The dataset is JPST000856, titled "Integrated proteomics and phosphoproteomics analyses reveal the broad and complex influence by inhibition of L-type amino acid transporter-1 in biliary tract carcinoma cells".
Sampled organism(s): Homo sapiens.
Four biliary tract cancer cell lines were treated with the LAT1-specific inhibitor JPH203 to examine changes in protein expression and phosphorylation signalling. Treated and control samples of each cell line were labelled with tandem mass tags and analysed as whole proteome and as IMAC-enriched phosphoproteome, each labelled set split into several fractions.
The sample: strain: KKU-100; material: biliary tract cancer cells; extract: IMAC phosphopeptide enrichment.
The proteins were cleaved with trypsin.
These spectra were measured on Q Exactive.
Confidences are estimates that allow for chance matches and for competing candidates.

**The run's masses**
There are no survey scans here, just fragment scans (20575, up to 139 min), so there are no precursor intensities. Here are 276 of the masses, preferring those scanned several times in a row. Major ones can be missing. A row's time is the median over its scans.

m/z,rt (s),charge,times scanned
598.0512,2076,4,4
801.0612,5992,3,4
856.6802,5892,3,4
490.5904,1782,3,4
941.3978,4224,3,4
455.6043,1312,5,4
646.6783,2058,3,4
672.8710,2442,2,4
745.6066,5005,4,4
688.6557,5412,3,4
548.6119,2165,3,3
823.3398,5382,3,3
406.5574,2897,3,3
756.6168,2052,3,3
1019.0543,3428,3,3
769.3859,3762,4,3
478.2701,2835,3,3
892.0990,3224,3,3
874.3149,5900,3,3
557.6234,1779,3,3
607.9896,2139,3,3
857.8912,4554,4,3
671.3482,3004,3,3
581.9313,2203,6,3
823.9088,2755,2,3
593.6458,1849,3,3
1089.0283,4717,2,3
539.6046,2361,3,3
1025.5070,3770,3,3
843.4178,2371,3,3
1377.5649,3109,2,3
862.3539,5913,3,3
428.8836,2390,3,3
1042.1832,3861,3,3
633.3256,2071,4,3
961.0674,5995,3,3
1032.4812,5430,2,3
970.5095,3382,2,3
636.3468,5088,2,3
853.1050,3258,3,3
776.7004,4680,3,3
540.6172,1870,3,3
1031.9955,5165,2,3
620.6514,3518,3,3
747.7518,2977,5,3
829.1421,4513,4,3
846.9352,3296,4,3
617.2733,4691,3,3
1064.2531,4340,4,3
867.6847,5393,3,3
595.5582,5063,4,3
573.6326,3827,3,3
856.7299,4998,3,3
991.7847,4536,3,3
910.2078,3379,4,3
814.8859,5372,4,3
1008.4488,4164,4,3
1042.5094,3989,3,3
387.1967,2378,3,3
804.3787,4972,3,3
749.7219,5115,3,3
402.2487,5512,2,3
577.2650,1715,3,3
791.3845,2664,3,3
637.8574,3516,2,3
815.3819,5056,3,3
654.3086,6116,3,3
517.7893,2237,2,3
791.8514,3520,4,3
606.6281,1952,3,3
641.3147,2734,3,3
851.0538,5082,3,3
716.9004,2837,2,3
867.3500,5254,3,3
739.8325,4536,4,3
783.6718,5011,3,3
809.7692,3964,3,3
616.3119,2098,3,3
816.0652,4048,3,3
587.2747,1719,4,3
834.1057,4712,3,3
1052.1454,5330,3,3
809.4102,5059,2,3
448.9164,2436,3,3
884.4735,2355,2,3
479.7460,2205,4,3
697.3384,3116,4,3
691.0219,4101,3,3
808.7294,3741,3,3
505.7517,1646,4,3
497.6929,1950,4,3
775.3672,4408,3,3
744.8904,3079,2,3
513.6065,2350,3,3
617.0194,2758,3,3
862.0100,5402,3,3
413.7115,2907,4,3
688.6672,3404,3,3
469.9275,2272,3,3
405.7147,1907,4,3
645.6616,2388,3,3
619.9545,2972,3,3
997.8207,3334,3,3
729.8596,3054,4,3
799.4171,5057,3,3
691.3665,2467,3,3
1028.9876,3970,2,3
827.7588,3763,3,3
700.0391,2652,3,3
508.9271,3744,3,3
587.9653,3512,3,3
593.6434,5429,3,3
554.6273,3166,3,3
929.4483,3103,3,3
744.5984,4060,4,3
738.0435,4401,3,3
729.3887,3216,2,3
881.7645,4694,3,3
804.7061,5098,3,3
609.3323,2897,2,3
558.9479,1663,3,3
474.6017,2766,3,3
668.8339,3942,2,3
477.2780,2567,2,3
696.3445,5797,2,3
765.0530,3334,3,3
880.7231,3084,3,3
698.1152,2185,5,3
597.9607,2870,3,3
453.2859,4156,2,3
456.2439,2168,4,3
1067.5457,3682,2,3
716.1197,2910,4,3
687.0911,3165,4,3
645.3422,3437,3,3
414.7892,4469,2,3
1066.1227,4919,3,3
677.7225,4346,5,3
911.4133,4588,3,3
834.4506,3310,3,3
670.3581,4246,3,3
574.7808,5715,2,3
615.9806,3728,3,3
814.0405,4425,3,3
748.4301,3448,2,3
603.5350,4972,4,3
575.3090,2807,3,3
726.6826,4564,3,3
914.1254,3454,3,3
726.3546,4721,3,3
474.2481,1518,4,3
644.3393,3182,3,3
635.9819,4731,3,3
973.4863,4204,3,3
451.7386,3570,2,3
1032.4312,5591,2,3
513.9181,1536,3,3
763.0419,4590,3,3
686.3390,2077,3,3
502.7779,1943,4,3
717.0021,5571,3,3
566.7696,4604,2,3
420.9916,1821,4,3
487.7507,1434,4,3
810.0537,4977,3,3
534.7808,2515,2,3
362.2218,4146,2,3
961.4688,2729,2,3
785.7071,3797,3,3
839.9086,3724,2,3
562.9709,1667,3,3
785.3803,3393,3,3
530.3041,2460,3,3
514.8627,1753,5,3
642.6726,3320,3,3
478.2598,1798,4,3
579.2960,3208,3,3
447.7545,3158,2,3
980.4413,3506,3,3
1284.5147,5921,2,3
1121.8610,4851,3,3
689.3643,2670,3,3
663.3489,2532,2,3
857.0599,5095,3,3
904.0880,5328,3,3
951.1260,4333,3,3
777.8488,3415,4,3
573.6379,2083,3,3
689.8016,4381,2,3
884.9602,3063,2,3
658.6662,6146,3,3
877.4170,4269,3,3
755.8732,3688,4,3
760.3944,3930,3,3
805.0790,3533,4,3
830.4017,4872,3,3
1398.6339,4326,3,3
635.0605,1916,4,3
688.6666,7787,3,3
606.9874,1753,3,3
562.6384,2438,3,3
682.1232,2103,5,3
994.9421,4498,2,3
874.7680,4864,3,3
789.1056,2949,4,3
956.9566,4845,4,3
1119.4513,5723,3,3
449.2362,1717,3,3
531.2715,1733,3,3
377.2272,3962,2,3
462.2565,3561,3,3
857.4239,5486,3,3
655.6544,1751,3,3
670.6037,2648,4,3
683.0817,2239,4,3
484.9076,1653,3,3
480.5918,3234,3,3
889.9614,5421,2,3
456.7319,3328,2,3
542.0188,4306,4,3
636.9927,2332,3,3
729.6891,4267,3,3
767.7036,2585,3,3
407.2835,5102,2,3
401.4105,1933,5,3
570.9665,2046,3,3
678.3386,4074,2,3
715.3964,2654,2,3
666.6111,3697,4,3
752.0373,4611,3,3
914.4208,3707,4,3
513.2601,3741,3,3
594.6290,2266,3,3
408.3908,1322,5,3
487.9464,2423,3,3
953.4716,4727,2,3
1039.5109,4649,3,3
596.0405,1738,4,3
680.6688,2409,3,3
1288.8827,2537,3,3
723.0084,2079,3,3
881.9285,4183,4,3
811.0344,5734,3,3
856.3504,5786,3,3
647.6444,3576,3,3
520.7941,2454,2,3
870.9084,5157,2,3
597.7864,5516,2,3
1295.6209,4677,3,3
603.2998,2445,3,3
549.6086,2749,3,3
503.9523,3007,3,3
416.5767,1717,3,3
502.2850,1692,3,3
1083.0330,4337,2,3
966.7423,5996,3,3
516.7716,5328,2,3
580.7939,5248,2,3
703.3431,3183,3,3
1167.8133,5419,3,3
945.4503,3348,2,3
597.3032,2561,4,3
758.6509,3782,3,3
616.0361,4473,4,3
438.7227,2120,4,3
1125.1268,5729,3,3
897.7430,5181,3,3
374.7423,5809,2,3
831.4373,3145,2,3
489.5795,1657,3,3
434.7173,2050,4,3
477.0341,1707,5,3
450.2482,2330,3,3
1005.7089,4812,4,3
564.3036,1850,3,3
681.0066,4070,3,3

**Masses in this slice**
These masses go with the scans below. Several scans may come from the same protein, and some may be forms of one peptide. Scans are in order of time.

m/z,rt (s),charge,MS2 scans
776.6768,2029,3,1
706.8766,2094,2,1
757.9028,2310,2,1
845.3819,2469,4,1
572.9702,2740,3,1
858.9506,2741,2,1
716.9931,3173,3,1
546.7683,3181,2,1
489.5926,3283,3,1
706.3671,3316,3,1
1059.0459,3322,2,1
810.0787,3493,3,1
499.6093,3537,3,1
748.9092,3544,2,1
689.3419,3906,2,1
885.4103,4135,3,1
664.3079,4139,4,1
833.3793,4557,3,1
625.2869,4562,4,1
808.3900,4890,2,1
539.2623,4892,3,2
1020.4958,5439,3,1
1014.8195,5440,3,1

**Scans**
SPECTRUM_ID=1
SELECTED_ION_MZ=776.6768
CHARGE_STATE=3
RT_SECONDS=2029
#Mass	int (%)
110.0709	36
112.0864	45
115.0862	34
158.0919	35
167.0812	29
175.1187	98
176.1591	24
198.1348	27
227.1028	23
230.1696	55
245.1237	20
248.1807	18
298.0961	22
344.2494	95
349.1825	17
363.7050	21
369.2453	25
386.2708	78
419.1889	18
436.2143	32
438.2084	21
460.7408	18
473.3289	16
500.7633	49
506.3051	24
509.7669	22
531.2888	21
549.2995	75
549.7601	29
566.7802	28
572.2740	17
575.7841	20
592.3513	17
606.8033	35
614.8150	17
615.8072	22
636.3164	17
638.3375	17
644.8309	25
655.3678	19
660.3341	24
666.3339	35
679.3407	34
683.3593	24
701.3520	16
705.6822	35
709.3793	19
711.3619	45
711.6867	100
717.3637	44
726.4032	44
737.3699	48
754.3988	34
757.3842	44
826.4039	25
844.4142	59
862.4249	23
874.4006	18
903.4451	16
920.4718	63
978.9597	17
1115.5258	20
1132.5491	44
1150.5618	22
Rank 1: (tmt)-RHC(cam)APS(ph)PDRS(ph)PELSSSR
Confidence in the match: toss-up, 60%
Alternatives: (tmt)-RHC(cam)APS(ph)PDRSPELS(ph)SSR [long shot, 35%]
Protein: RNA-binding protein 15 (RBM15, Q96T37)
Ion assignments under the best match:
mz,ion
175.1187,y1
349.1825,y3
436.2143,y4
549.2995,y5
386.2708,b1
683.3593,b3
754.3988,b4
158.0919,y1-NH3
245.1237,y2-NH3
419.1889,y4-NH3
531.2888,y5-H2O
660.3341,y6-H2O
757.3842,y7-H2O
844.4142,y8-H3PO4
500.7633,y9-H3PO4²⁺
606.8033,y11-H3PO4²⁺
506.3051,b2-NH3
666.3339,b3-NH3
737.3699,b4-NH3
920.4718,b6-H3PO4
460.7408,b6-H3PO4²⁺
1132.5491,b8-H3PO4
566.7802,b8-H3PO4²⁺
644.8309,b9-H3PO4²⁺
655.3678,a3
726.4032,a4
227.1028,internal PE
298.0961,internal HC(cam)
110.0709,imm. H
112.0864,imm. R-NH3
230.1696,cleaved tag

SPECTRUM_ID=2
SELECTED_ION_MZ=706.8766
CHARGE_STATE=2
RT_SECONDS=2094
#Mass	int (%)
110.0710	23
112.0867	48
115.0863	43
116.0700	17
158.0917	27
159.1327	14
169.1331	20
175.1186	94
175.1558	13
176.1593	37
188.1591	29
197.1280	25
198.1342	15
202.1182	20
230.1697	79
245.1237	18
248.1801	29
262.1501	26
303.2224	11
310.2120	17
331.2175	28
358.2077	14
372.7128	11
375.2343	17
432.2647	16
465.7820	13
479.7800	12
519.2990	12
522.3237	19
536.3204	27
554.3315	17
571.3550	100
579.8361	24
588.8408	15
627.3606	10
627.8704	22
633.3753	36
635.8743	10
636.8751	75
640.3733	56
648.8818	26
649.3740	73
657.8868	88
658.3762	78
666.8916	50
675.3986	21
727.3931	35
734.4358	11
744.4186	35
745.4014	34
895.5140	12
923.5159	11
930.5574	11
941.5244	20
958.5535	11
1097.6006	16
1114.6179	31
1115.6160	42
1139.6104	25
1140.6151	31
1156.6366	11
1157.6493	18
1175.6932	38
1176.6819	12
Rank 1: (tmt)-TTSRS(ph)PVLSR
Confidence in the match: near certain, 99%
Protein: Mitogen-activated protein kinase kinase kinase kinase 4 (MAP4K4, O95819)
Ion assignments:
mz,ion
175.1186,y1
262.1501,y2
375.2343,y3
571.3550,y5
331.2175,b1
432.2647,b2
519.2990,b3
675.3986,b4
158.0917,y1-NH3
245.1237,y2-NH3
358.2077,y3-NH3
554.3315,y5-NH3
640.3733,y6-H3PO4
658.3762,b4-NH3
744.4186,b5-H3PO4
372.7128,b5-H3PO4²⁺
303.2224,a1
657.8868,parent-H3PO4²⁺
310.2120,internal PVL
112.0867,imm. R-NH3
230.1697,cleaved tag

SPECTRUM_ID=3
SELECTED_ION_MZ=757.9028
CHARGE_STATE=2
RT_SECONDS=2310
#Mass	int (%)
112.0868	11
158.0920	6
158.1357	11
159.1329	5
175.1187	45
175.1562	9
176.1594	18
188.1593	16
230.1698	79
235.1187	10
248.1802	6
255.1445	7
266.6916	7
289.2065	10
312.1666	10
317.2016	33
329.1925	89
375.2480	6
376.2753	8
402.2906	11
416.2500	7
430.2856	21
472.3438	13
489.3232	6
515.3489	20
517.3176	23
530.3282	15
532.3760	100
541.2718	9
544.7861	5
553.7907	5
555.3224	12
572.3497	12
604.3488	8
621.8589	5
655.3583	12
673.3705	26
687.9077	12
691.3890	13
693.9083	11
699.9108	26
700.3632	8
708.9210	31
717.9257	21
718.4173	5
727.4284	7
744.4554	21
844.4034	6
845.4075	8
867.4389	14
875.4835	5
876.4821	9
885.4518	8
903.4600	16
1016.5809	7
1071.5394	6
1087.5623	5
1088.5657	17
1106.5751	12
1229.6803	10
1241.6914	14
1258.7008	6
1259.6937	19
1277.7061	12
Rank 1: (tmt)-SLSSS(ph)PDK(tmt)R
Confidence in the match: very likely, 95%
Protein: PHD finger protein 20 (PHF20, Q9BVI0)
Ion assignments:
mz,ion
175.1187,y1
532.3760,y2
744.4554,y4
317.2016,b1
430.2856,b2
517.3176,b3
604.3488,b4
158.0920,y1-NH3
515.3489,y2-NH3
727.4284,y4-NH3
673.3705,b5-H3PO4
885.4518,b7-H3PO4
621.8589,b8-H3PO4²⁺
289.2065,a1
402.2906,a2
489.3232,a3
112.0868,imm. R-NH3
230.1698,cleaved tag

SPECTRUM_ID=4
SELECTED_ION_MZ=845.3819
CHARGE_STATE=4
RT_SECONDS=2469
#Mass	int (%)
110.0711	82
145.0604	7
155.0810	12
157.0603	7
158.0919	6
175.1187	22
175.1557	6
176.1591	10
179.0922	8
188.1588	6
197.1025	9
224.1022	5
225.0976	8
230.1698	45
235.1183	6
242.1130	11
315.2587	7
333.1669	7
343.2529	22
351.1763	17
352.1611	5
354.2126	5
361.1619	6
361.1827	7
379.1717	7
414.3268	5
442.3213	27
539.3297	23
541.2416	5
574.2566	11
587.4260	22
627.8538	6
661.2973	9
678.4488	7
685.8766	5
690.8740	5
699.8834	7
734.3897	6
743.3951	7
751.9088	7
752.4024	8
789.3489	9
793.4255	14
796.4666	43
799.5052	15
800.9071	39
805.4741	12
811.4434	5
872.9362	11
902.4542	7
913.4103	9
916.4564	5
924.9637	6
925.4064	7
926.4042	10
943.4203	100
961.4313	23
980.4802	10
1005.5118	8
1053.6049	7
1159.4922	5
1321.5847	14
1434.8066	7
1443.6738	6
Rank 1: (tmt)-LVPRPGSGSSSGSSNSGSQPGSHPGSQSGS(ph)GER isolated at M+1
Confidence in the match: toss-up, 45%
Alternatives: (tmt)-LVPRPGSGSSSGSSNSGSQPGSHPGSQS(ph)GSGER isolated at M+1 [long shot, 35%]; anything else [long shot, 20%]
Protein: Mitogen-activated protein kinase kinase kinase kinase 4 (MAP4K4, O95819), if the peptide is right
Ion assignments under the best match:
mz,ion
175.1187,y1
361.1827,y3
343.2529,b1
442.3213,b2
627.8538,b11²⁺
699.8834,b13²⁺
743.3951,b14²⁺
158.0919,y1-NH3
574.2566,y6-H3PO4
789.3489,y8-H3PO4
943.4203,y10-H3PO4
1321.5847,y14-H3PO4
661.2973,y14-H3PO4²⁺
678.4488,b4-NH3
690.8740,b13-H2O²⁺
734.3897,b14-H2O²⁺
315.2587,a1
414.3268,a2
145.0604,internal GS
155.0810,internal PG
197.1025,internal SH-CO
224.1022,internal PGS-H2O
225.0976,internal SH
235.1183,internal HP
242.1130,internal PGS
379.1717,internal PGSH
110.0711,imm. H
230.1698,cleaved tag

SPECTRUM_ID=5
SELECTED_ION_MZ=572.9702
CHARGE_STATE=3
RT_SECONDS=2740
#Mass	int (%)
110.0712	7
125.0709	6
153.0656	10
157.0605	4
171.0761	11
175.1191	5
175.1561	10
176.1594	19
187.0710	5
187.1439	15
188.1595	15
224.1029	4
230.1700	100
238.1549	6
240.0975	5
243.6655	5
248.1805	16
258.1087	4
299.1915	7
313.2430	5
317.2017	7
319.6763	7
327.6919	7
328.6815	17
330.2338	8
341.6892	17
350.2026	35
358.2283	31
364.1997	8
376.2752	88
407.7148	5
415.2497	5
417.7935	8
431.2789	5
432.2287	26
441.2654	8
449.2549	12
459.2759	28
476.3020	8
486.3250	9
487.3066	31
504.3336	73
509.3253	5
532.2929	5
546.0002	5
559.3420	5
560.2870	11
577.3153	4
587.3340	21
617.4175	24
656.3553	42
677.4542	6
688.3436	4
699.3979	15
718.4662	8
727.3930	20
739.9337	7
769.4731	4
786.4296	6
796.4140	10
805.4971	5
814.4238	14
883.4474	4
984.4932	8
Rank 1: (tmt)-QTQS(ph)ASSTLQK(tmt)
Confidence in the match: near certain, 99%
Protein: Mitogen-activated protein kinase kinase kinase kinase 4 (MAP4K4, O95819)
Ion assignments:
mz,ion
376.2752,y1
504.3336,y2
617.4175,y3
718.4662,y4
805.4971,y5
358.2283,b1
459.2759,b2
587.3340,b3
486.3250,y2-H2O
487.3066,y2-NH3
441.2654,b2-H2O
656.3553,b4-H3PO4
727.3930,b5-H3PO4
814.4238,b6-H3PO4
330.2338,a1
431.2789,a2
559.3420,a3
230.1700,cleaved tag

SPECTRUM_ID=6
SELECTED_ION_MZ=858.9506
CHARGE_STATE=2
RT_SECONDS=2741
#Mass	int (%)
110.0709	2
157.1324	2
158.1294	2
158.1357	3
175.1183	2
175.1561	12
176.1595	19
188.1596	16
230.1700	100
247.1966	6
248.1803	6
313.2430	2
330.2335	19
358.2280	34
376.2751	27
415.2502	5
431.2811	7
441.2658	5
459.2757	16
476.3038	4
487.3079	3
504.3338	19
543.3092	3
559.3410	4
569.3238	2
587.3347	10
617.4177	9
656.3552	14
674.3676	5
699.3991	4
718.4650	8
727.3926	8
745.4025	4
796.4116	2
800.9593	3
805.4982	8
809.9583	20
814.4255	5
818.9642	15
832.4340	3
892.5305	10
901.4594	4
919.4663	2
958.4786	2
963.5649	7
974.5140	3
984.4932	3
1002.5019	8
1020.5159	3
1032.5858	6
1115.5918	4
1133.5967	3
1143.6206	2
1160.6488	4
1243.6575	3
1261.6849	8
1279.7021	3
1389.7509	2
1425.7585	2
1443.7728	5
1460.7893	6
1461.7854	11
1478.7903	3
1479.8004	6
The same neutral mass as scan 5, in a different charge state and at about the same time. The peaks in common include that scan's b1, b2, b3, y1, y2, y3, y4 and y5.
Rank 1: (tmt)-QTQS(ph)ASSTLQK(tmt)
Confidence in the match: likely, 80%
Alternatives: (tmt)-QTQSAS(ph)STLQK(tmt) [long shot, 15%]
Protein: Mitogen-activated protein kinase kinase kinase kinase 4 (MAP4K4, O95819)
Ion assignments under the best match:
mz,ion
376.2751,y1
504.3338,y2
617.4177,y3
718.4650,y4
805.4982,y5
892.5305,y6
963.5649,y7
358.2280,b1
459.2757,b2
587.3347,b3
487.3079,y2-NH3
1032.5858,y8-H3PO4
1160.6488,y9-H3PO4
1261.6849,y10-H3PO4
441.2658,b2-H2O
569.3238,b3-H2O
656.3552,b4-H3PO4
727.3926,b5-H3PO4
814.4255,b6-H3PO4
901.4594,b7-H3PO4
1002.5019,b8-H3PO4
1115.5918,b9-H3PO4
1243.6575,b10-H3PO4
330.2335,a1
431.2811,a2
559.3410,a3
809.9583,parent-H3PO4²⁺
230.1700,cleaved tag

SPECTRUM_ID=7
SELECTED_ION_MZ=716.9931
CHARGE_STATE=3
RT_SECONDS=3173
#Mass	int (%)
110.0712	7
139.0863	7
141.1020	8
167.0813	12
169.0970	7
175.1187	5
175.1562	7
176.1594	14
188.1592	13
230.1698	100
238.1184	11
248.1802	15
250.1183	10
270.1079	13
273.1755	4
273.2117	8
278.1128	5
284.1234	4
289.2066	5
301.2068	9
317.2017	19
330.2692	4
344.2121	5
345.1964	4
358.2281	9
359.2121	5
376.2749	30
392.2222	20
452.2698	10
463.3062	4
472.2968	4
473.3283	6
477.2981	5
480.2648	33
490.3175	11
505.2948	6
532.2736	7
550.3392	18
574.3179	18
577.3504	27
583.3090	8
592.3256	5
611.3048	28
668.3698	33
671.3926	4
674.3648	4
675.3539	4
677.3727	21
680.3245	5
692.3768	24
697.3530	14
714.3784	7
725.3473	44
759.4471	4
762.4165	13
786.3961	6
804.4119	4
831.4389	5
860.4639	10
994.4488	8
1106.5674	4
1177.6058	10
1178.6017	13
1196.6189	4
Rank 1: (tmt)-SYMNPGDQS(ph)PADSNK(tmt)
Confidence in the match: near certain, 99%
Protein: Transcription factor AP-2 gamma (TFAP2C, Q92754)
Ion assignments:
mz,ion
376.2749,y1
490.3175,y2
577.3504,y3
692.3768,y4
860.4639,y6
317.2017,b1
480.2648,b2
611.3048,b3
725.3473,b4
994.4488,b7
674.3648,y4-H2O
675.3539,y4-NH3
289.2066,a1
452.2698,a2
583.3090,a3
697.3530,a4
270.1079,internal PGD
284.1234,internal PAD
230.1698,cleaved tag

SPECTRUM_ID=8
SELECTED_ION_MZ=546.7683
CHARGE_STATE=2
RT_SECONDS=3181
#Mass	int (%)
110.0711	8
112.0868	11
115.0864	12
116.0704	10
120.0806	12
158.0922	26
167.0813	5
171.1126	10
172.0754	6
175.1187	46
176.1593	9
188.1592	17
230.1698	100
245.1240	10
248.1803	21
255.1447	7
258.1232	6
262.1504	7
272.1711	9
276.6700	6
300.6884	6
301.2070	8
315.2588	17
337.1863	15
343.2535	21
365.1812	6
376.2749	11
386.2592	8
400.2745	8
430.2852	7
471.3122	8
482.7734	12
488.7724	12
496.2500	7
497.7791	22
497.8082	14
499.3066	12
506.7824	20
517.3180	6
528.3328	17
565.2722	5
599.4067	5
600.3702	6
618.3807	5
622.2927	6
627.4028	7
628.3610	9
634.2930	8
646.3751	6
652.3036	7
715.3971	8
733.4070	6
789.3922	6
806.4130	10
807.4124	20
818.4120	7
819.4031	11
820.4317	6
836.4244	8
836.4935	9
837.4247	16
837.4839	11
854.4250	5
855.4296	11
Rank 1: (tmt)-LSS(ph)FSSR
Confidence in the match: likely, 80%
Alternatives: (tmt)-LSSFS(ph)SR [long shot, 15%]
Protein: Arf-GAP with SH3 domain, ANK repeat and PH domain-containing protein 1 (ASAP1, Q9ULH1)
Ion assignments under the best match:
mz,ion
175.1187,y1
262.1504,y2
496.2500,y4
343.2535,b1
430.2852,b2
158.0922,y1-NH3
245.1240,y2-NH3
565.2722,y5-H3PO4
652.3036,y6-H3PO4
499.3066,b3-H3PO4
646.3751,b4-H3PO4
733.4070,b5-H3PO4
820.4317,b6-H3PO4
315.2588,a1
497.7791,parent-H3PO4²⁺
112.0868,imm. R-NH3
120.0806,imm. F
230.1698,cleaved tag

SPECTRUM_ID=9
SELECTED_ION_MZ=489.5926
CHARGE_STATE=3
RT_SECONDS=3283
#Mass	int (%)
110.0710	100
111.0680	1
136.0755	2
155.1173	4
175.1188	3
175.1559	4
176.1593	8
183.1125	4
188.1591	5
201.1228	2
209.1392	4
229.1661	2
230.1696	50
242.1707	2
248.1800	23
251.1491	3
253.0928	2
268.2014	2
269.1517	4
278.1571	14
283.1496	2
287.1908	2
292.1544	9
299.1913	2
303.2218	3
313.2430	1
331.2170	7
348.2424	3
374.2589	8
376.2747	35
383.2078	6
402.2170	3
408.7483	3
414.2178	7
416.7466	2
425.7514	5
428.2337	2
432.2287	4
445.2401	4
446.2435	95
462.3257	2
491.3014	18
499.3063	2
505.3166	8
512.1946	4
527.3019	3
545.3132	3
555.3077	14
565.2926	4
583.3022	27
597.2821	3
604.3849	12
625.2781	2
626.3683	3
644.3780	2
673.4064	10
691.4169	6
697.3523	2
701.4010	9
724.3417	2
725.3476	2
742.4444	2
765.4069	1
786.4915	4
Rank 1: (tmt)-TDHLS(ph)LDK(tmt)
Confidence in the match: near certain, 99%
Protein: Arf-GAP with SH3 domain, ANK repeat and PH domain-containing protein 1 (ASAP1, Q9ULH1)
Ion assignments:
mz,ion
376.2747,y1
491.3014,y2
604.3849,y3
331.2170,b1
446.2435,b2
583.3022,b3
292.1544,b3²⁺
673.4064,y4-H3PO4
786.4915,y5-H3PO4
428.2337,b2-H2O
565.2926,b3-H2O
283.1496,b3-H2O²⁺
765.4069,b5-H3PO4
383.2078,b5-H3PO4²⁺
303.2218,a1
555.3077,a3
251.1491,internal HL
253.0928,internal DH
110.0710,imm. H
230.1696,cleaved tag

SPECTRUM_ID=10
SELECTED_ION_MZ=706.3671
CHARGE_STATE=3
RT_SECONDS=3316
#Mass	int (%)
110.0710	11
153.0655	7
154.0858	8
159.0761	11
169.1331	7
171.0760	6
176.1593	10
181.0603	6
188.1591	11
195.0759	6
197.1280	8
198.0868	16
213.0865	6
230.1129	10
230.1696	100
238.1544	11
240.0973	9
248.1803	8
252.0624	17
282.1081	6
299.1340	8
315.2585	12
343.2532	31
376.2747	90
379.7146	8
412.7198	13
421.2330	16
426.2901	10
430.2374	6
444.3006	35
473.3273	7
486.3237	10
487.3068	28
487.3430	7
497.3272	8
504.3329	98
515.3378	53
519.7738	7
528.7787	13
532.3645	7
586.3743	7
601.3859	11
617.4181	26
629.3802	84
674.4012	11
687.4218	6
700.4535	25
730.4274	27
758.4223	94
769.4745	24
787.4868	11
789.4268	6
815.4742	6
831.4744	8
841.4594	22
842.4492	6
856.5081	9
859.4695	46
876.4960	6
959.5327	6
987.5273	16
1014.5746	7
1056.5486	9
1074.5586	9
Rank 1: (tmt)-LTANETQSASST(ph)LQK(tmt)
Confidence in the match: likely, 65%
Alternatives: (tmt)-LTANETQSASS(ph)TLQK(tmt) [long shot, 20%]; (tmt)-LTANETQSAS(ph)STLQK(tmt) [long shot, 10%]
Protein: a variant or close relative of Mitogen-activated protein kinase kinase kinase kinase 4 (MAP4K4, O95819)
Ion assignments under the best match:
mz,ion
376.2747,y1
504.3329,y2
617.4181,y3
343.2532,b1
444.3006,b2
515.3378,b3
629.3802,b4
758.4223,b5
859.4695,b6
987.5273,b7
1074.5586,b8
486.3237,y2-H2O
487.3068,y2-NH3
700.4535,y4-H3PO4
787.4868,y5-H3PO4
426.2901,b2-H2O
497.3272,b3-H2O
841.4594,b6-H2O
842.4492,b6-NH3
1056.5486,b8-H2O
315.2585,a1
487.3430,a3
601.3859,a4
730.4274,a5
831.4744,a6
959.5327,a7
159.0761,internal SA
230.1129,internal TQ
230.1696,cleaved tag

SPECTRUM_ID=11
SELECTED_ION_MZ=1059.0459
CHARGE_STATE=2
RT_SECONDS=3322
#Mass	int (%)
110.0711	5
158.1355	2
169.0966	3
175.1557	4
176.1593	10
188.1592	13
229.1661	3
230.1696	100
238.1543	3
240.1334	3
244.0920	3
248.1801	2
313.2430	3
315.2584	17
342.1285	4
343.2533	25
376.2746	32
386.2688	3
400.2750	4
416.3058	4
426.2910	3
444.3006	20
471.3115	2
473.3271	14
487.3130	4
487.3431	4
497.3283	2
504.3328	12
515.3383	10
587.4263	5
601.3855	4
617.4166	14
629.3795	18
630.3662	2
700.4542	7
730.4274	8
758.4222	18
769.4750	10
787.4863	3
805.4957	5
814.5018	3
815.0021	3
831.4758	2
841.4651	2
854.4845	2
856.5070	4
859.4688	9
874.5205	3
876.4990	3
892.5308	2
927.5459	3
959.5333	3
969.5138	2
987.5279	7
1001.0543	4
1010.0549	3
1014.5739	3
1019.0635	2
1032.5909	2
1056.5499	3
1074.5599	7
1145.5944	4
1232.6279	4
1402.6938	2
Rank 1: (tmt)-LTANETQSASST(ph)LQK(tmt)
Confidence in the match: likely, 70%
Alternatives: (tmt)-LTANETQSAS(ph)STLQK(tmt) [long shot, 20%]; (tmt)-LTANETQSASS(ph)TLQK(tmt) [long shot, 10%]
Protein: a variant or close relative of Mitogen-activated protein kinase kinase kinase kinase 4 (MAP4K4, O95819)
Ion assignments under the best match:
mz,ion
376.2746,y1
504.3328,y2
617.4166,y3
343.2533,b1
444.3006,b2
515.3383,b3
629.3795,b4
758.4222,b5
859.4688,b6
987.5279,b7
1074.5599,b8
1145.5944,b9
1232.6279,b10
700.4542,y4-H3PO4
787.4863,y5-H3PO4
874.5205,y6-H3PO4
1032.5909,y8-H3PO4
426.2910,b2-H2O
497.3283,b3-H2O
841.4651,b6-H2O
969.5138,b7-H2O
1056.5499,b8-H2O
1402.6938,b12-H3PO4
315.2584,a1
416.3058,a2
487.3431,a3
601.3855,a4
730.4274,a5
831.4758,a6
959.5333,a7
1010.0549,parent-H3PO4²⁺
244.0920,internal NE
230.1696,cleaved tag

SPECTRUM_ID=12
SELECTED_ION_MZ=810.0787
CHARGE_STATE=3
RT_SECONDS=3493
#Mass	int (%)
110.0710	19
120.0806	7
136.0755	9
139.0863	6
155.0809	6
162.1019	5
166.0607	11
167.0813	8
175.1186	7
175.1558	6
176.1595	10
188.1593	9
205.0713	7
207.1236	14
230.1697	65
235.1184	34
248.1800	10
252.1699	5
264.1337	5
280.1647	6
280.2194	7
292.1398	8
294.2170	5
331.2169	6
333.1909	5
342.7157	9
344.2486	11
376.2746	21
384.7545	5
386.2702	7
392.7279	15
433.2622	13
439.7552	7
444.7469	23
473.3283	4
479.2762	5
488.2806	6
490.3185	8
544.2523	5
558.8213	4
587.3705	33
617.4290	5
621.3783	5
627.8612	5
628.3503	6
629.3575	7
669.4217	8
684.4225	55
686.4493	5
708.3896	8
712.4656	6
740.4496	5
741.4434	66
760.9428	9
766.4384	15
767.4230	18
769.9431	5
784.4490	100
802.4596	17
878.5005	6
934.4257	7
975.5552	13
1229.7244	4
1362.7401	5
Rank 1: (tmt)-RTLS(ph)DPPS(ph)PLPHGPPNK(tmt)
Confidence in the match: very likely, 85%
Alternatives: (tmt)-RT(ph)LSDPPS(ph)PLPHGPPNK(tmt) [long shot, 15%]
Protein: Arf-GAP with SH3 domain, ANK repeat and PH domain-containing protein 1 (ASAP1, Q9ULH1)
Ion assignments under the best match:
mz,ion
376.2746,y1
490.3185,y2
587.3705,y3
684.4225,y4
342.7157,y4²⁺
741.4434,y5
878.5005,y6
439.7552,y6²⁺
975.5552,y7
488.2806,y7²⁺
386.2702,b1
627.8612,y10-H3PO4²⁺
669.4217,b4-H3PO4
784.4490,b5-H3PO4
392.7279,b5-H3PO4²⁺
155.0809,internal GP
207.1236,internal PH-CO
235.1184,internal PH
292.1398,internal PHG
110.0710,imm. H
230.1697,cleaved tag

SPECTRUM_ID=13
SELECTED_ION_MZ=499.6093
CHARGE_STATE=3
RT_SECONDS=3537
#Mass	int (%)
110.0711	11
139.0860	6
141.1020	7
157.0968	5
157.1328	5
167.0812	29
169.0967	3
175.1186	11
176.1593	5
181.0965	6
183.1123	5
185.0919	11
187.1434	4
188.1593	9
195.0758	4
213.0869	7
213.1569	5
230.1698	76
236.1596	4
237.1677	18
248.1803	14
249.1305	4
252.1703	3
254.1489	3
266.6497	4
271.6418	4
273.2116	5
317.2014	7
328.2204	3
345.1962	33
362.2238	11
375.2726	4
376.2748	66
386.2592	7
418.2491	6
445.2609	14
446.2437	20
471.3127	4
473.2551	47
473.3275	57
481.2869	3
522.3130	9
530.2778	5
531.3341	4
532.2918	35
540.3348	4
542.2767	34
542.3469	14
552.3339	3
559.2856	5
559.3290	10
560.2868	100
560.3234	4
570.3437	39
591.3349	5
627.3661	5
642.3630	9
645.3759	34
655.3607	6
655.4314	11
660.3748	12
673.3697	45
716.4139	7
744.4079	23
Rank 1: (tmt)-DQSLALS(ph)PK(tmt)
Confidence in the match: near certain, 99%
Protein: Serine/threonine-protein kinase Nek4 (NEK4, P51957)
Ion assignments:
mz,ion
376.2748,y1
473.3275,y2
237.1677,y2²⁺
345.1962,b1
473.2551,b2
560.2868,b3
673.3697,b4
744.4079,b5
542.3469,y3-H3PO4
655.4314,y4-H3PO4
328.2204,y4-H3PO4²⁺
542.2767,b3-H2O
655.3607,b4-H2O
317.2014,a1
445.2609,a2
532.2918,a3
645.3759,a4
716.4139,a5
230.1698,cleaved tag

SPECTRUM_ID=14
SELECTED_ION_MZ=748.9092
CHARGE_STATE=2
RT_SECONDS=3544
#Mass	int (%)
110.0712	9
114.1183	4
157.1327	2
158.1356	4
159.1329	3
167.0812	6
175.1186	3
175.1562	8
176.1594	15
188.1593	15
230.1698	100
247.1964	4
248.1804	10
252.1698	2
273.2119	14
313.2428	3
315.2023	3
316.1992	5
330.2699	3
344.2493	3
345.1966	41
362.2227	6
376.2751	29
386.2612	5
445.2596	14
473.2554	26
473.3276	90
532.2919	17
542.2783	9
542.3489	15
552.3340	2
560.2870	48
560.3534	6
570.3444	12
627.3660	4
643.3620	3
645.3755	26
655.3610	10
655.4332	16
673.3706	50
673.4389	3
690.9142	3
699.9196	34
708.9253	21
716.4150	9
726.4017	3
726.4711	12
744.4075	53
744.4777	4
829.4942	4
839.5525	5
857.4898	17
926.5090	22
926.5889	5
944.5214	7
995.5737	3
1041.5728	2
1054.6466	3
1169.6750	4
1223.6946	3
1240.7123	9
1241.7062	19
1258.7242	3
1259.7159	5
The same neutral mass as scan 13, in a different charge state and at about the same time. Recurring here: that scan's b1, b2, b3, b4, b5, y1 and y2.
Rank 1: (tmt)-DQSLALS(ph)PK(tmt)
Confidence in the match: near certain, 99%
Protein: Serine/threonine-protein kinase Nek4 (NEK4, P51957)
Ion assignments:
mz,ion
376.2751,y1
473.3276,y2
345.1966,b1
473.2554,b2
560.2870,b3
673.3706,b4
744.4075,b5
857.4898,b6
542.3489,y3-H3PO4
655.4332,y4-H3PO4
726.4711,y5-H3PO4
839.5525,y6-H3PO4
926.5889,y7-H3PO4
1054.6466,y8-H3PO4
542.2783,b3-H2O
655.3610,b4-H2O
726.4017,b5-H2O
926.5090,b7-H3PO4
445.2596,a2
532.2919,a3
645.3755,a4
716.4150,a5
829.4942,a6
699.9196,parent-H3PO4²⁺
230.1698,cleaved tag

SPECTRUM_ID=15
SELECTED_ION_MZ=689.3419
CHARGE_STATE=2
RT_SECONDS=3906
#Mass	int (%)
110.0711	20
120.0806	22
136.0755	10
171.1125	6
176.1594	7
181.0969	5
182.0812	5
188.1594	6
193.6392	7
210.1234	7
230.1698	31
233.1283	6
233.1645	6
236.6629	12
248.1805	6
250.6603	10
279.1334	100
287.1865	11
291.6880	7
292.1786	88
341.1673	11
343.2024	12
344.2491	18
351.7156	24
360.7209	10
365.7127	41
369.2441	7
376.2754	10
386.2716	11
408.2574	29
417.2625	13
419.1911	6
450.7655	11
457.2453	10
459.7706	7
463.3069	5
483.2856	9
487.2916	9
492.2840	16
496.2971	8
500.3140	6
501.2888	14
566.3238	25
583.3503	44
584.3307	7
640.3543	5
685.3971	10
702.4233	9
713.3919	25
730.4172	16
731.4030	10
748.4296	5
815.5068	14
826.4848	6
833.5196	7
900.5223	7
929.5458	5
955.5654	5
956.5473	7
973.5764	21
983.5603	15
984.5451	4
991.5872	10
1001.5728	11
Rank 1: (tmt)-RNT(ph)FIGTPY
Confidence in the match: very likely, 85%
Alternatives: (tmt)-RNTFIGT(ph)PY [long shot, 15%]
Protein: Mitogen-activated protein kinase kinase kinase kinase 4 (MAP4K4, O95819) (or a close relative)
Ion assignments under the best match:
mz,ion
182.0812,y1
279.1334,y2
386.2716,b1
500.3140,b2
419.1911,y4-H2O
483.2856,b2-NH3
583.3503,b3-H3PO4
730.4172,b4-H3PO4
365.7127,b4-H3PO4²⁺
900.5223,b6-H3PO4
450.7655,b6-H3PO4²⁺
1001.5728,b7-H3PO4
501.2888,b7-H3PO4²⁺
640.3543,parent-H3PO4²⁺
120.0806,imm. F
136.0755,imm. Y
230.1698,cleaved tag

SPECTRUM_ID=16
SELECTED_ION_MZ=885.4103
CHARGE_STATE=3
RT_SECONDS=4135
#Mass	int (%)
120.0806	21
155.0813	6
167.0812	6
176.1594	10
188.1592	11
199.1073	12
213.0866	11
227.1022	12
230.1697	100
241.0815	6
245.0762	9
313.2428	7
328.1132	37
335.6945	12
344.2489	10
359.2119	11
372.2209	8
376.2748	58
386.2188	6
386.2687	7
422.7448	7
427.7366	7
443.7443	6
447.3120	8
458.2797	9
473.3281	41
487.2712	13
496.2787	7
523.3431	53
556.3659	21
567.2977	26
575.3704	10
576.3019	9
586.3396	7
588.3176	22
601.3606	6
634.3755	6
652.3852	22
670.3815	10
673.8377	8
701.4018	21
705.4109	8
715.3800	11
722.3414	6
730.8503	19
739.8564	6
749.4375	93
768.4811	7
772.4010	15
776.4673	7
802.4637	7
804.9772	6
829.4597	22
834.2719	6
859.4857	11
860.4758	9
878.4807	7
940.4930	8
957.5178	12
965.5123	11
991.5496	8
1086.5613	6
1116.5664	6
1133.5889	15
Rank 1: (tmt)-RSQS(ph)TTFNPDDMSEPEFK(tmt)
Confidence in the match: very likely, 85%
Alternatives: (tmt)-RSQST(ph)TFNPDDMSEPEFK(tmt) [long shot, 5%]; (tmt)-RS(ph)QSTTFNPDDMSEPEFK(tmt) [long shot, 5%]
Protein: Liprin-beta-1 (PPFIBP1, Q86W92)
Ion assignments under the best match:
mz,ion
376.2748,y1
523.3431,y2
652.3852,y3
749.4375,y4
878.4807,y5
965.5123,y6
386.2687,b1
601.3606,b3
634.3755,y3-H2O
860.4758,y5-H2O
670.3815,b4-H3PO4
335.6945,b4-H3PO4²⁺
386.2188,b5-H3PO4²⁺
1133.5889,b8-H3PO4
567.2977,b8-H3PO4²⁺
730.8503,b11-H3PO4²⁺
328.1132,internal PDD
120.0806,imm. F
230.1697,cleaved tag

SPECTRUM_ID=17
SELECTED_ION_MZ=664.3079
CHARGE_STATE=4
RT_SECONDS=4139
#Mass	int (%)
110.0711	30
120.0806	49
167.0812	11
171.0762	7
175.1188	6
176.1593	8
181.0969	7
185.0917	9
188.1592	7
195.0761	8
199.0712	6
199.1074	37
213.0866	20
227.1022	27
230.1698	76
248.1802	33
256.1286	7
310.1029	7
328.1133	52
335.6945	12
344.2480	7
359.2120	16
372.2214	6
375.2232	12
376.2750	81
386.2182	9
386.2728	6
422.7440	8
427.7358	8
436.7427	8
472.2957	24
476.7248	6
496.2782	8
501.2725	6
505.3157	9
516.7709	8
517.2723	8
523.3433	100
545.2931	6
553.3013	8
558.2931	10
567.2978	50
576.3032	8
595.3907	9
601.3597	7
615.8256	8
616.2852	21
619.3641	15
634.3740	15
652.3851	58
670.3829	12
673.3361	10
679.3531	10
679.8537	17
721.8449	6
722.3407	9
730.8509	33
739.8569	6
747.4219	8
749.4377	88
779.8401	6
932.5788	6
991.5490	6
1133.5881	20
The same neutral mass as scan 16, in a different charge state and at about the same time. Recurring here: that scan's b1, b3, y1, y2, y3 and y4.
Rank 1: (tmt)-RSQS(ph)TTFNPDDMSEPEFK(tmt)
Confidence in the match: very likely, 85%
Alternatives: (tmt)-RS(ph)QSTTFNPDDMSEPEFK(tmt) [long shot, 5%]; (tmt)-RSQST(ph)TFNPDDMSEPEFK(tmt) [long shot, 5%]
Protein: Liprin-beta-1 (PPFIBP1, Q86W92)
Ion assignments under the best match:
mz,ion
376.2750,y1
523.3433,y2
652.3851,y3
749.4377,y4
375.2232,y4²⁺
386.2728,b1
601.3597,b3
616.2852,b8²⁺
779.8401,b11²⁺
634.3740,y3-H2O
670.3829,b4-H3PO4
335.6945,b4-H3PO4²⁺
386.2182,b5-H3PO4²⁺
436.7427,b6-H3PO4²⁺
476.7248,b6-H2O²⁺
1133.5881,b8-H3PO4
567.2978,b8-H3PO4²⁺
615.8256,b9-H3PO4²⁺
673.3361,b10-H3PO4²⁺
730.8509,b11-H3PO4²⁺
185.0917,internal PD-CO
199.1074,internal EP-CO
213.0866,internal PD
227.1022,internal EP
328.1133,internal PDD
120.0806,imm. F
230.1698,cleaved tag

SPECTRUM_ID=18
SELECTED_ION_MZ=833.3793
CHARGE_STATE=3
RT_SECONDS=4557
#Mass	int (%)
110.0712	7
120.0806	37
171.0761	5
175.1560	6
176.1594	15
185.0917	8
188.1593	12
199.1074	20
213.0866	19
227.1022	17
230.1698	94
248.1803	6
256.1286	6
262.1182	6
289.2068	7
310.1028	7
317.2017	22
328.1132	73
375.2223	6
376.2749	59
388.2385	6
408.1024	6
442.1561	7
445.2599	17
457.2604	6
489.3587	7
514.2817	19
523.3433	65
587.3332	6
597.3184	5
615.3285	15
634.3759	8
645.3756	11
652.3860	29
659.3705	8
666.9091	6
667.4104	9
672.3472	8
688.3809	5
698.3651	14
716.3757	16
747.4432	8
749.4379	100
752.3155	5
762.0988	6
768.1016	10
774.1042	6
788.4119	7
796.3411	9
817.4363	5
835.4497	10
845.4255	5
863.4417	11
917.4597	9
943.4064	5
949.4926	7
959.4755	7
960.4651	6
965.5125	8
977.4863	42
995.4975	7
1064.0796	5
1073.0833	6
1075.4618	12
Against scan 17, the neutral mass is about 156.09 Da lighter. The peaks in common include scan 17's y1, y2, y3, y4 and y4²⁺.
Rank 1: (tmt)-SQS(ph)TTFNPDDMSEPEFK(tmt)
Confidence in the match: likely, 80%
Alternatives: (tmt)-SQST(ph)TFNPDDMSEPEFK(tmt) [long shot, 15%]
Protein: Liprin-beta-1 (PPFIBP1, Q86W92)
Ion assignments under the best match:
mz,ion
376.2749,y1
523.3433,y2
652.3860,y3
749.4379,y4
375.2223,y4²⁺
965.5125,y6
317.2017,b1
445.2599,b2
1075.4618,b7
634.3759,y3-H2O
514.2817,b3-H3PO4
615.3285,b4-H3PO4
716.3757,b5-H3PO4
796.3411,b5-H2O
863.4417,b6-H3PO4
943.4064,b6-H2O
977.4863,b7-H3PO4
289.2068,a1
185.0917,internal PD-CO
199.1074,internal EP-CO
213.0866,internal PD
227.1022,internal EP
262.1182,internal FN
328.1132,internal PDD
442.1561,internal NPDD
120.0806,imm. F
230.1698,cleaved tag

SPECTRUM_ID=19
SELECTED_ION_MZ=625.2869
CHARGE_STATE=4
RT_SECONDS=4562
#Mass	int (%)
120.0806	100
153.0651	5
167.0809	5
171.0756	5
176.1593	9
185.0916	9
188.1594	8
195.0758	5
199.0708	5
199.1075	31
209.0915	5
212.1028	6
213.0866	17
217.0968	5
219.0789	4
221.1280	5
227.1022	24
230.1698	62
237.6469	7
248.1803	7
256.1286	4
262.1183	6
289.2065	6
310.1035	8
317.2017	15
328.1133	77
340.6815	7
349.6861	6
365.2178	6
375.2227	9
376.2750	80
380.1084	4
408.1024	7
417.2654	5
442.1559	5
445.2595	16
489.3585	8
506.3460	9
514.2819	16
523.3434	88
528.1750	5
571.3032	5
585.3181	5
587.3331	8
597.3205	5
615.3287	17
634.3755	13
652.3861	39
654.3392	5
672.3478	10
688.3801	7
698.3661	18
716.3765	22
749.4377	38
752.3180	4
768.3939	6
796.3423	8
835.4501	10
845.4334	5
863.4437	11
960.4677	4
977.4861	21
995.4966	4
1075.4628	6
Against scan 17, the neutral mass is about 156.08 Da lighter. Recurring here: scan 17's y1, y2, y3, y4 and y4²⁺.
Rank 1: (tmt)-SQS(ph)TTFNPDDMSEPEFK(tmt)
Confidence in the match: very likely, 85%
Alternatives: (tmt)-SQST(ph)TFNPDDMSEPEFK(tmt) [long shot, 10%]
Protein: Liprin-beta-1 (PPFIBP1, Q86W92)
Ion assignments under the best match:
mz,ion
376.2750,y1
523.3434,y2
652.3861,y3
749.4377,y4
375.2227,y4²⁺
317.2017,b1
445.2595,b2
1075.4628,b7
634.3755,y3-H2O
514.2819,b3-H3PO4
615.3287,b4-H3PO4
716.3765,b5-H3PO4
796.3423,b5-H2O
863.4437,b6-H3PO4
977.4861,b7-H3PO4
289.2065,a1
417.2654,a2
185.0916,internal PD-CO
199.1075,internal EP-CO
209.0915,internal EP-H2O
212.1028,internal NP
213.0866,internal PD
219.0789,internal MS
227.1022,internal EP
262.1183,internal FN
328.1133,internal PDD
442.1559,internal NPDD
120.0806,imm. F
230.1698,cleaved tag

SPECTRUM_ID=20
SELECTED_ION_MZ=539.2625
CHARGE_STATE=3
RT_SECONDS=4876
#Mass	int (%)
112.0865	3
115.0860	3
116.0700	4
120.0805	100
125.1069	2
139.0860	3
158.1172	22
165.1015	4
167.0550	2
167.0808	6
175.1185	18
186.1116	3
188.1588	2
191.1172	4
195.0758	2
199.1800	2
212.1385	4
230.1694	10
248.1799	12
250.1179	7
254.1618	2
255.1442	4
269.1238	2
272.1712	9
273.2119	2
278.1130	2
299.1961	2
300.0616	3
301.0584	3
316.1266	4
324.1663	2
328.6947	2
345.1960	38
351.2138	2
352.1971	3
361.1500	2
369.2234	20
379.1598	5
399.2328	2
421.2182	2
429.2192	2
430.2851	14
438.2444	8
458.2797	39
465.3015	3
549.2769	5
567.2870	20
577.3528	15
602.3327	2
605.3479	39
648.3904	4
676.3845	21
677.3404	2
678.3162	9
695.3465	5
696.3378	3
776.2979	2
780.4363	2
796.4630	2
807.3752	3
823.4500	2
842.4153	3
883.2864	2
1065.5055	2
Rank 1: (tmt)-DLFAFQES(ph)PPR
Confidence in the match: near certain, 99%
Protein: Serine/threonine-protein kinase Nek4 (NEK4, P51957)
Ion assignments:
mz,ion
175.1185,y1
272.1712,y2
369.2234,y3
345.1960,b1
458.2797,b2
605.3479,b3
676.3845,b4
823.4500,b5
254.1618,y2-H2O
255.1442,y2-NH3
351.2138,y3-H2O
352.1971,y3-NH3
438.2444,y4-H3PO4
567.2870,y5-H3PO4
695.3465,y6-H3PO4
776.2979,y6-NH3
842.4153,y7-H3PO4
430.2851,a2
577.3528,a3
648.3904,a4
112.0865,imm. R-NH3
120.0805,imm. F
230.1694,cleaved tag

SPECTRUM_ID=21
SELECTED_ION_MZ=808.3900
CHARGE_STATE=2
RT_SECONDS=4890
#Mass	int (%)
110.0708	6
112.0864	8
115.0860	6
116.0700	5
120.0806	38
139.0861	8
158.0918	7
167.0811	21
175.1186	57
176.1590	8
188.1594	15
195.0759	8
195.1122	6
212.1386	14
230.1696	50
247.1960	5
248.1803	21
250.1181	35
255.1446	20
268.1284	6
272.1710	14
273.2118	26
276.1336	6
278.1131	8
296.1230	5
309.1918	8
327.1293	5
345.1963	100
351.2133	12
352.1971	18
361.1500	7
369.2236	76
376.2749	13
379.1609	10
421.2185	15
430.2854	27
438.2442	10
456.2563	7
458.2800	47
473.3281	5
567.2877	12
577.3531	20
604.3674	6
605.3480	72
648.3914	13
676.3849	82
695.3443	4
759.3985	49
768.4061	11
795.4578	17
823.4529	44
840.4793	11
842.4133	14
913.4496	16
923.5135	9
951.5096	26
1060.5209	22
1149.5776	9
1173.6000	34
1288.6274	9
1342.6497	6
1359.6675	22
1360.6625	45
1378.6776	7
Same neutral mass as scan 20, in a different charge state and at about the same time. The peaks in common include scan 20's b1, b2, b3, b4, b5, y1, y2 and y3.
Rank 1: (tmt)-DLFAFQES(ph)PPR
Confidence in the match: near certain, 99%
Protein: Serine/threonine-protein kinase Nek4 (NEK4, P51957)
Ion assignments:
mz,ion
175.1186,y1
272.1710,y2
369.2236,y3
345.1963,b1
458.2800,b2
605.3480,b3
676.3849,b4
823.4529,b5
951.5096,b6
158.0918,y1-NH3
255.1446,y2-NH3
351.2133,y3-H2O
352.1971,y3-NH3
438.2442,y4-H3PO4
567.2877,y5-H3PO4
695.3443,y6-H3PO4
842.4133,y7-H3PO4
913.4496,y8-H3PO4
1060.5209,y9-H3PO4
1173.6000,y10-H3PO4
1149.5776,b8-H3PO4
430.2854,a2
577.3531,a3
648.3914,a4
795.4578,a5
923.5135,a6
759.3985,parent-H3PO4²⁺
195.1122,internal PP
276.1336,internal FQ
112.0864,imm. R-NH3
120.0806,imm. F
230.1696,cleaved tag

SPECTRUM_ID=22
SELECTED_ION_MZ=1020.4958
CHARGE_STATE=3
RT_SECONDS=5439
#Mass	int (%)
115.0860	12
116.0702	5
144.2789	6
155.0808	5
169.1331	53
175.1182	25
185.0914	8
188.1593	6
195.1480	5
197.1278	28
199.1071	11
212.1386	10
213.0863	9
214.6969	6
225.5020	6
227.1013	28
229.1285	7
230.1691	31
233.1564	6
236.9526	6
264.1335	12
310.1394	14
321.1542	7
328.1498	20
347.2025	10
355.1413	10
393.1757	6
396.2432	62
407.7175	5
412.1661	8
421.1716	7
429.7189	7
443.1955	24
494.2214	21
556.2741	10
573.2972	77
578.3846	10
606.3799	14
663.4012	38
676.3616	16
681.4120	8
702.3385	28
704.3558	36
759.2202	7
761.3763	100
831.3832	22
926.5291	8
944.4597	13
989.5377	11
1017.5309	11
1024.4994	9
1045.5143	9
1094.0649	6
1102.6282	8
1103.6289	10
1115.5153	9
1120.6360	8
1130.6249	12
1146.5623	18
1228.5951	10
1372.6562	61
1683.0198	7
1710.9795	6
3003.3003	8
Rank 1: (tmt)-PS(ph)PLGPPC(cam)LPVM(ox)DPETTLEEPETAR isolated at M+1
Confidence in the match: near certain, 99%
Protein: Zinc finger protein 446 (ZNF446, Q9NWS9)
Ion assignments:
mz,ion
175.1182,y1
347.2025,y3
573.2972,y5
702.3385,y6
831.3832,y7
944.4597,y8
1045.5143,y9
1146.5623,y10
1372.6562,y12
494.2214,b2
704.3558,b4
761.3763,b5
1115.5153,b8
1228.5951,b9
229.1285,y2-NH3
556.2741,y5-NH3
396.2432,b2-H3PO4
606.3799,b4-H3PO4
663.4012,b5-H3PO4
1017.5309,b8-H3PO4
1130.6249,b9-H3PO4
676.3616,a4
155.0808,internal GP
169.1331,internal PV-CO
185.0914,internal DP-CO
197.1278,internal PV
199.1071,internal PE-CO
213.0863,internal DP
227.1013,internal PE
310.1394,internal PET-H2O
328.1498,internal PET
355.1413,internal PPC(cam)
412.1661,internal GPPC(cam)
230.1691,cleaved tag

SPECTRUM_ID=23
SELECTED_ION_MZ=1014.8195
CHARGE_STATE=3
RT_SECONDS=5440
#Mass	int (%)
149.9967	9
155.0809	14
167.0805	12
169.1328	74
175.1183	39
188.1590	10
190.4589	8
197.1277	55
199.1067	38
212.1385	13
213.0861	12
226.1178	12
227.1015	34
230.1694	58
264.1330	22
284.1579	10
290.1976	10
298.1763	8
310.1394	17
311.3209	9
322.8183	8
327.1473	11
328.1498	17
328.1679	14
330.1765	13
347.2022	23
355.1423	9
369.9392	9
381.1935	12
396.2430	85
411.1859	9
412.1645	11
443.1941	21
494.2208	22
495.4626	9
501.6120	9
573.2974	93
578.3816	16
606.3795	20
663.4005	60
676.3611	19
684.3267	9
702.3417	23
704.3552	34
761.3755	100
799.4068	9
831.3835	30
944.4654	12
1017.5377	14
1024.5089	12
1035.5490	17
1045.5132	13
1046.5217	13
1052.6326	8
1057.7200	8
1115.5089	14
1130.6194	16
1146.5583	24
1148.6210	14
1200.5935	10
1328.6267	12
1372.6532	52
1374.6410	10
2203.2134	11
Rank 1: (tmt)-PS(ph)PLGPPC(cam)LPVMDPETTLEEPETAR
Confidence in the match: near certain, 99%
Protein: Zinc finger protein 446 (ZNF446, Q9NWS9)
Ion assignments:
mz,ion
175.1183,y1
347.2022,y3
573.2974,y5
702.3417,y6
831.3835,y7
944.4654,y8
1045.5132,y9
1146.5583,y10
1372.6532,y12
494.2208,b2
704.3552,b4
761.3755,b5
1115.5089,b8
330.1765,y3-NH3
684.3267,y6-H2O
396.2430,b2-H3PO4
606.3795,b4-H3PO4
663.4005,b5-H3PO4
1017.5377,b8-H3PO4
1130.6194,b9-H3PO4
676.3611,a4
155.0809,internal GP
169.1328,internal PV-CO
197.1277,internal PV
199.1067,internal PE-CO
213.0861,internal DP
227.1015,internal PE
310.1394,internal PET-H2O
328.1498,internal PET
328.1679,internal PVM
355.1423,internal PPC(cam)
412.1645,internal GPPC(cam)
443.1941,internal PVMD
230.1694,cleaved tag
1046.5217,y9 M+1

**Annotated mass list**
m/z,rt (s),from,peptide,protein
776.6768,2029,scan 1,(tmt)-RHC(cam)APS(ph)PDRS(ph)PELSSSR (site uncertain),RBM15
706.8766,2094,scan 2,(tmt)-TTSRS(ph)PVLSR,MAP4K4
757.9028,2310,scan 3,(tmt)-SLSSS(ph)PDK(tmt)R,PHF20
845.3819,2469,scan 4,(tmt)-LVPRPGSGSSSGSSNSGSQPGSHPGSQSGS(ph)GER isolated at M+1 (only a guess),"MAP4K4, if the peptide is right"
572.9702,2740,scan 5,(tmt)-QTQS(ph)ASSTLQK(tmt),MAP4K4
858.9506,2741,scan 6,(tmt)-QTQS(ph)ASSTLQK(tmt) (site uncertain),MAP4K4
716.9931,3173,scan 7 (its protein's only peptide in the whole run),(tmt)-SYMNPGDQS(ph)PADSNK(tmt),TFAP2C (rests on one peptide)
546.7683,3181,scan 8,(tmt)-LSS(ph)FSSR (site uncertain),ASAP1
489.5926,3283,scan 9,(tmt)-TDHLS(ph)LDK(tmt),ASAP1
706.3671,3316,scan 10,(tmt)-LTANETQSASST(ph)LQK(tmt) (site uncertain),a variant or close relative of MAP4K4
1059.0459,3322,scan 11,(tmt)-LTANETQSASST(ph)LQK(tmt) (site uncertain),a variant or close relative of MAP4K4
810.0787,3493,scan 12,(tmt)-RTLS(ph)DPPS(ph)PLPHGPPNK(tmt) (site uncertain),ASAP1
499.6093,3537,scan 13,(tmt)-DQSLALS(ph)PK(tmt),NEK4
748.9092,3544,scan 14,(tmt)-DQSLALS(ph)PK(tmt),NEK4
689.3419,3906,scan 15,(tmt)-RNT(ph)FIGTPY (site uncertain),MAP4K4 (or a close relative)
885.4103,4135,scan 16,(tmt)-RSQS(ph)TTFNPDDMSEPEFK(tmt) (site uncertain),PPFIBP1
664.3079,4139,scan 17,(tmt)-RSQS(ph)TTFNPDDMSEPEFK(tmt) (site uncertain),PPFIBP1
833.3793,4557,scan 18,(tmt)-SQS(ph)TTFNPDDMSEPEFK(tmt) (site uncertain),PPFIBP1
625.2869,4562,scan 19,(tmt)-SQS(ph)TTFNPDDMSEPEFK(tmt) (site uncertain),PPFIBP1
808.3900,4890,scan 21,(tmt)-DLFAFQES(ph)PPR,NEK4
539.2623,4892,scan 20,(tmt)-DLFAFQES(ph)PPR,NEK4
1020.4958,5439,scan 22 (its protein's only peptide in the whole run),(tmt)-PS(ph)PLGPPC(cam)LPVM(ox)DPETTLEEPETAR isolated at M+1,ZNF446 (rests on one peptide)
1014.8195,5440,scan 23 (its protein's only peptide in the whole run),(tmt)-PS(ph)PLGPPC(cam)LPVMDPETTLEEPETAR,ZNF446 (rests on one peptide)

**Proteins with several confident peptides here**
- Scans 2, 5, 6, 10, 11 and 15: 4 peptides of Mitogen-activated protein kinase kinase kinase kinase 4 (MAP4K4, O95819) or of its close relatives. Scan 4 may belong here too.
- Scans 8, 9 and 12: 3 peptides of Arf-GAP with SH3 domain, ANK repeat and PH domain-containing protein 1 (ASAP1, Q9ULH1). These scans cover residues 8-14, 836-852 and 906-913 of its 1129 residues.
- Scans 13, 14, 20 and 21: 2 peptides of Serine/threonine-protein kinase Nek4 (NEK4, P51957). These scans cover residues 455-463 and 556-566 of its 841 residues.
- Scans 16, 17, 18 and 19: 2 peptides of Liprin-beta-1 (PPFIBP1, Q86W92). These scans cover residues 598-615 of its 1011 residues.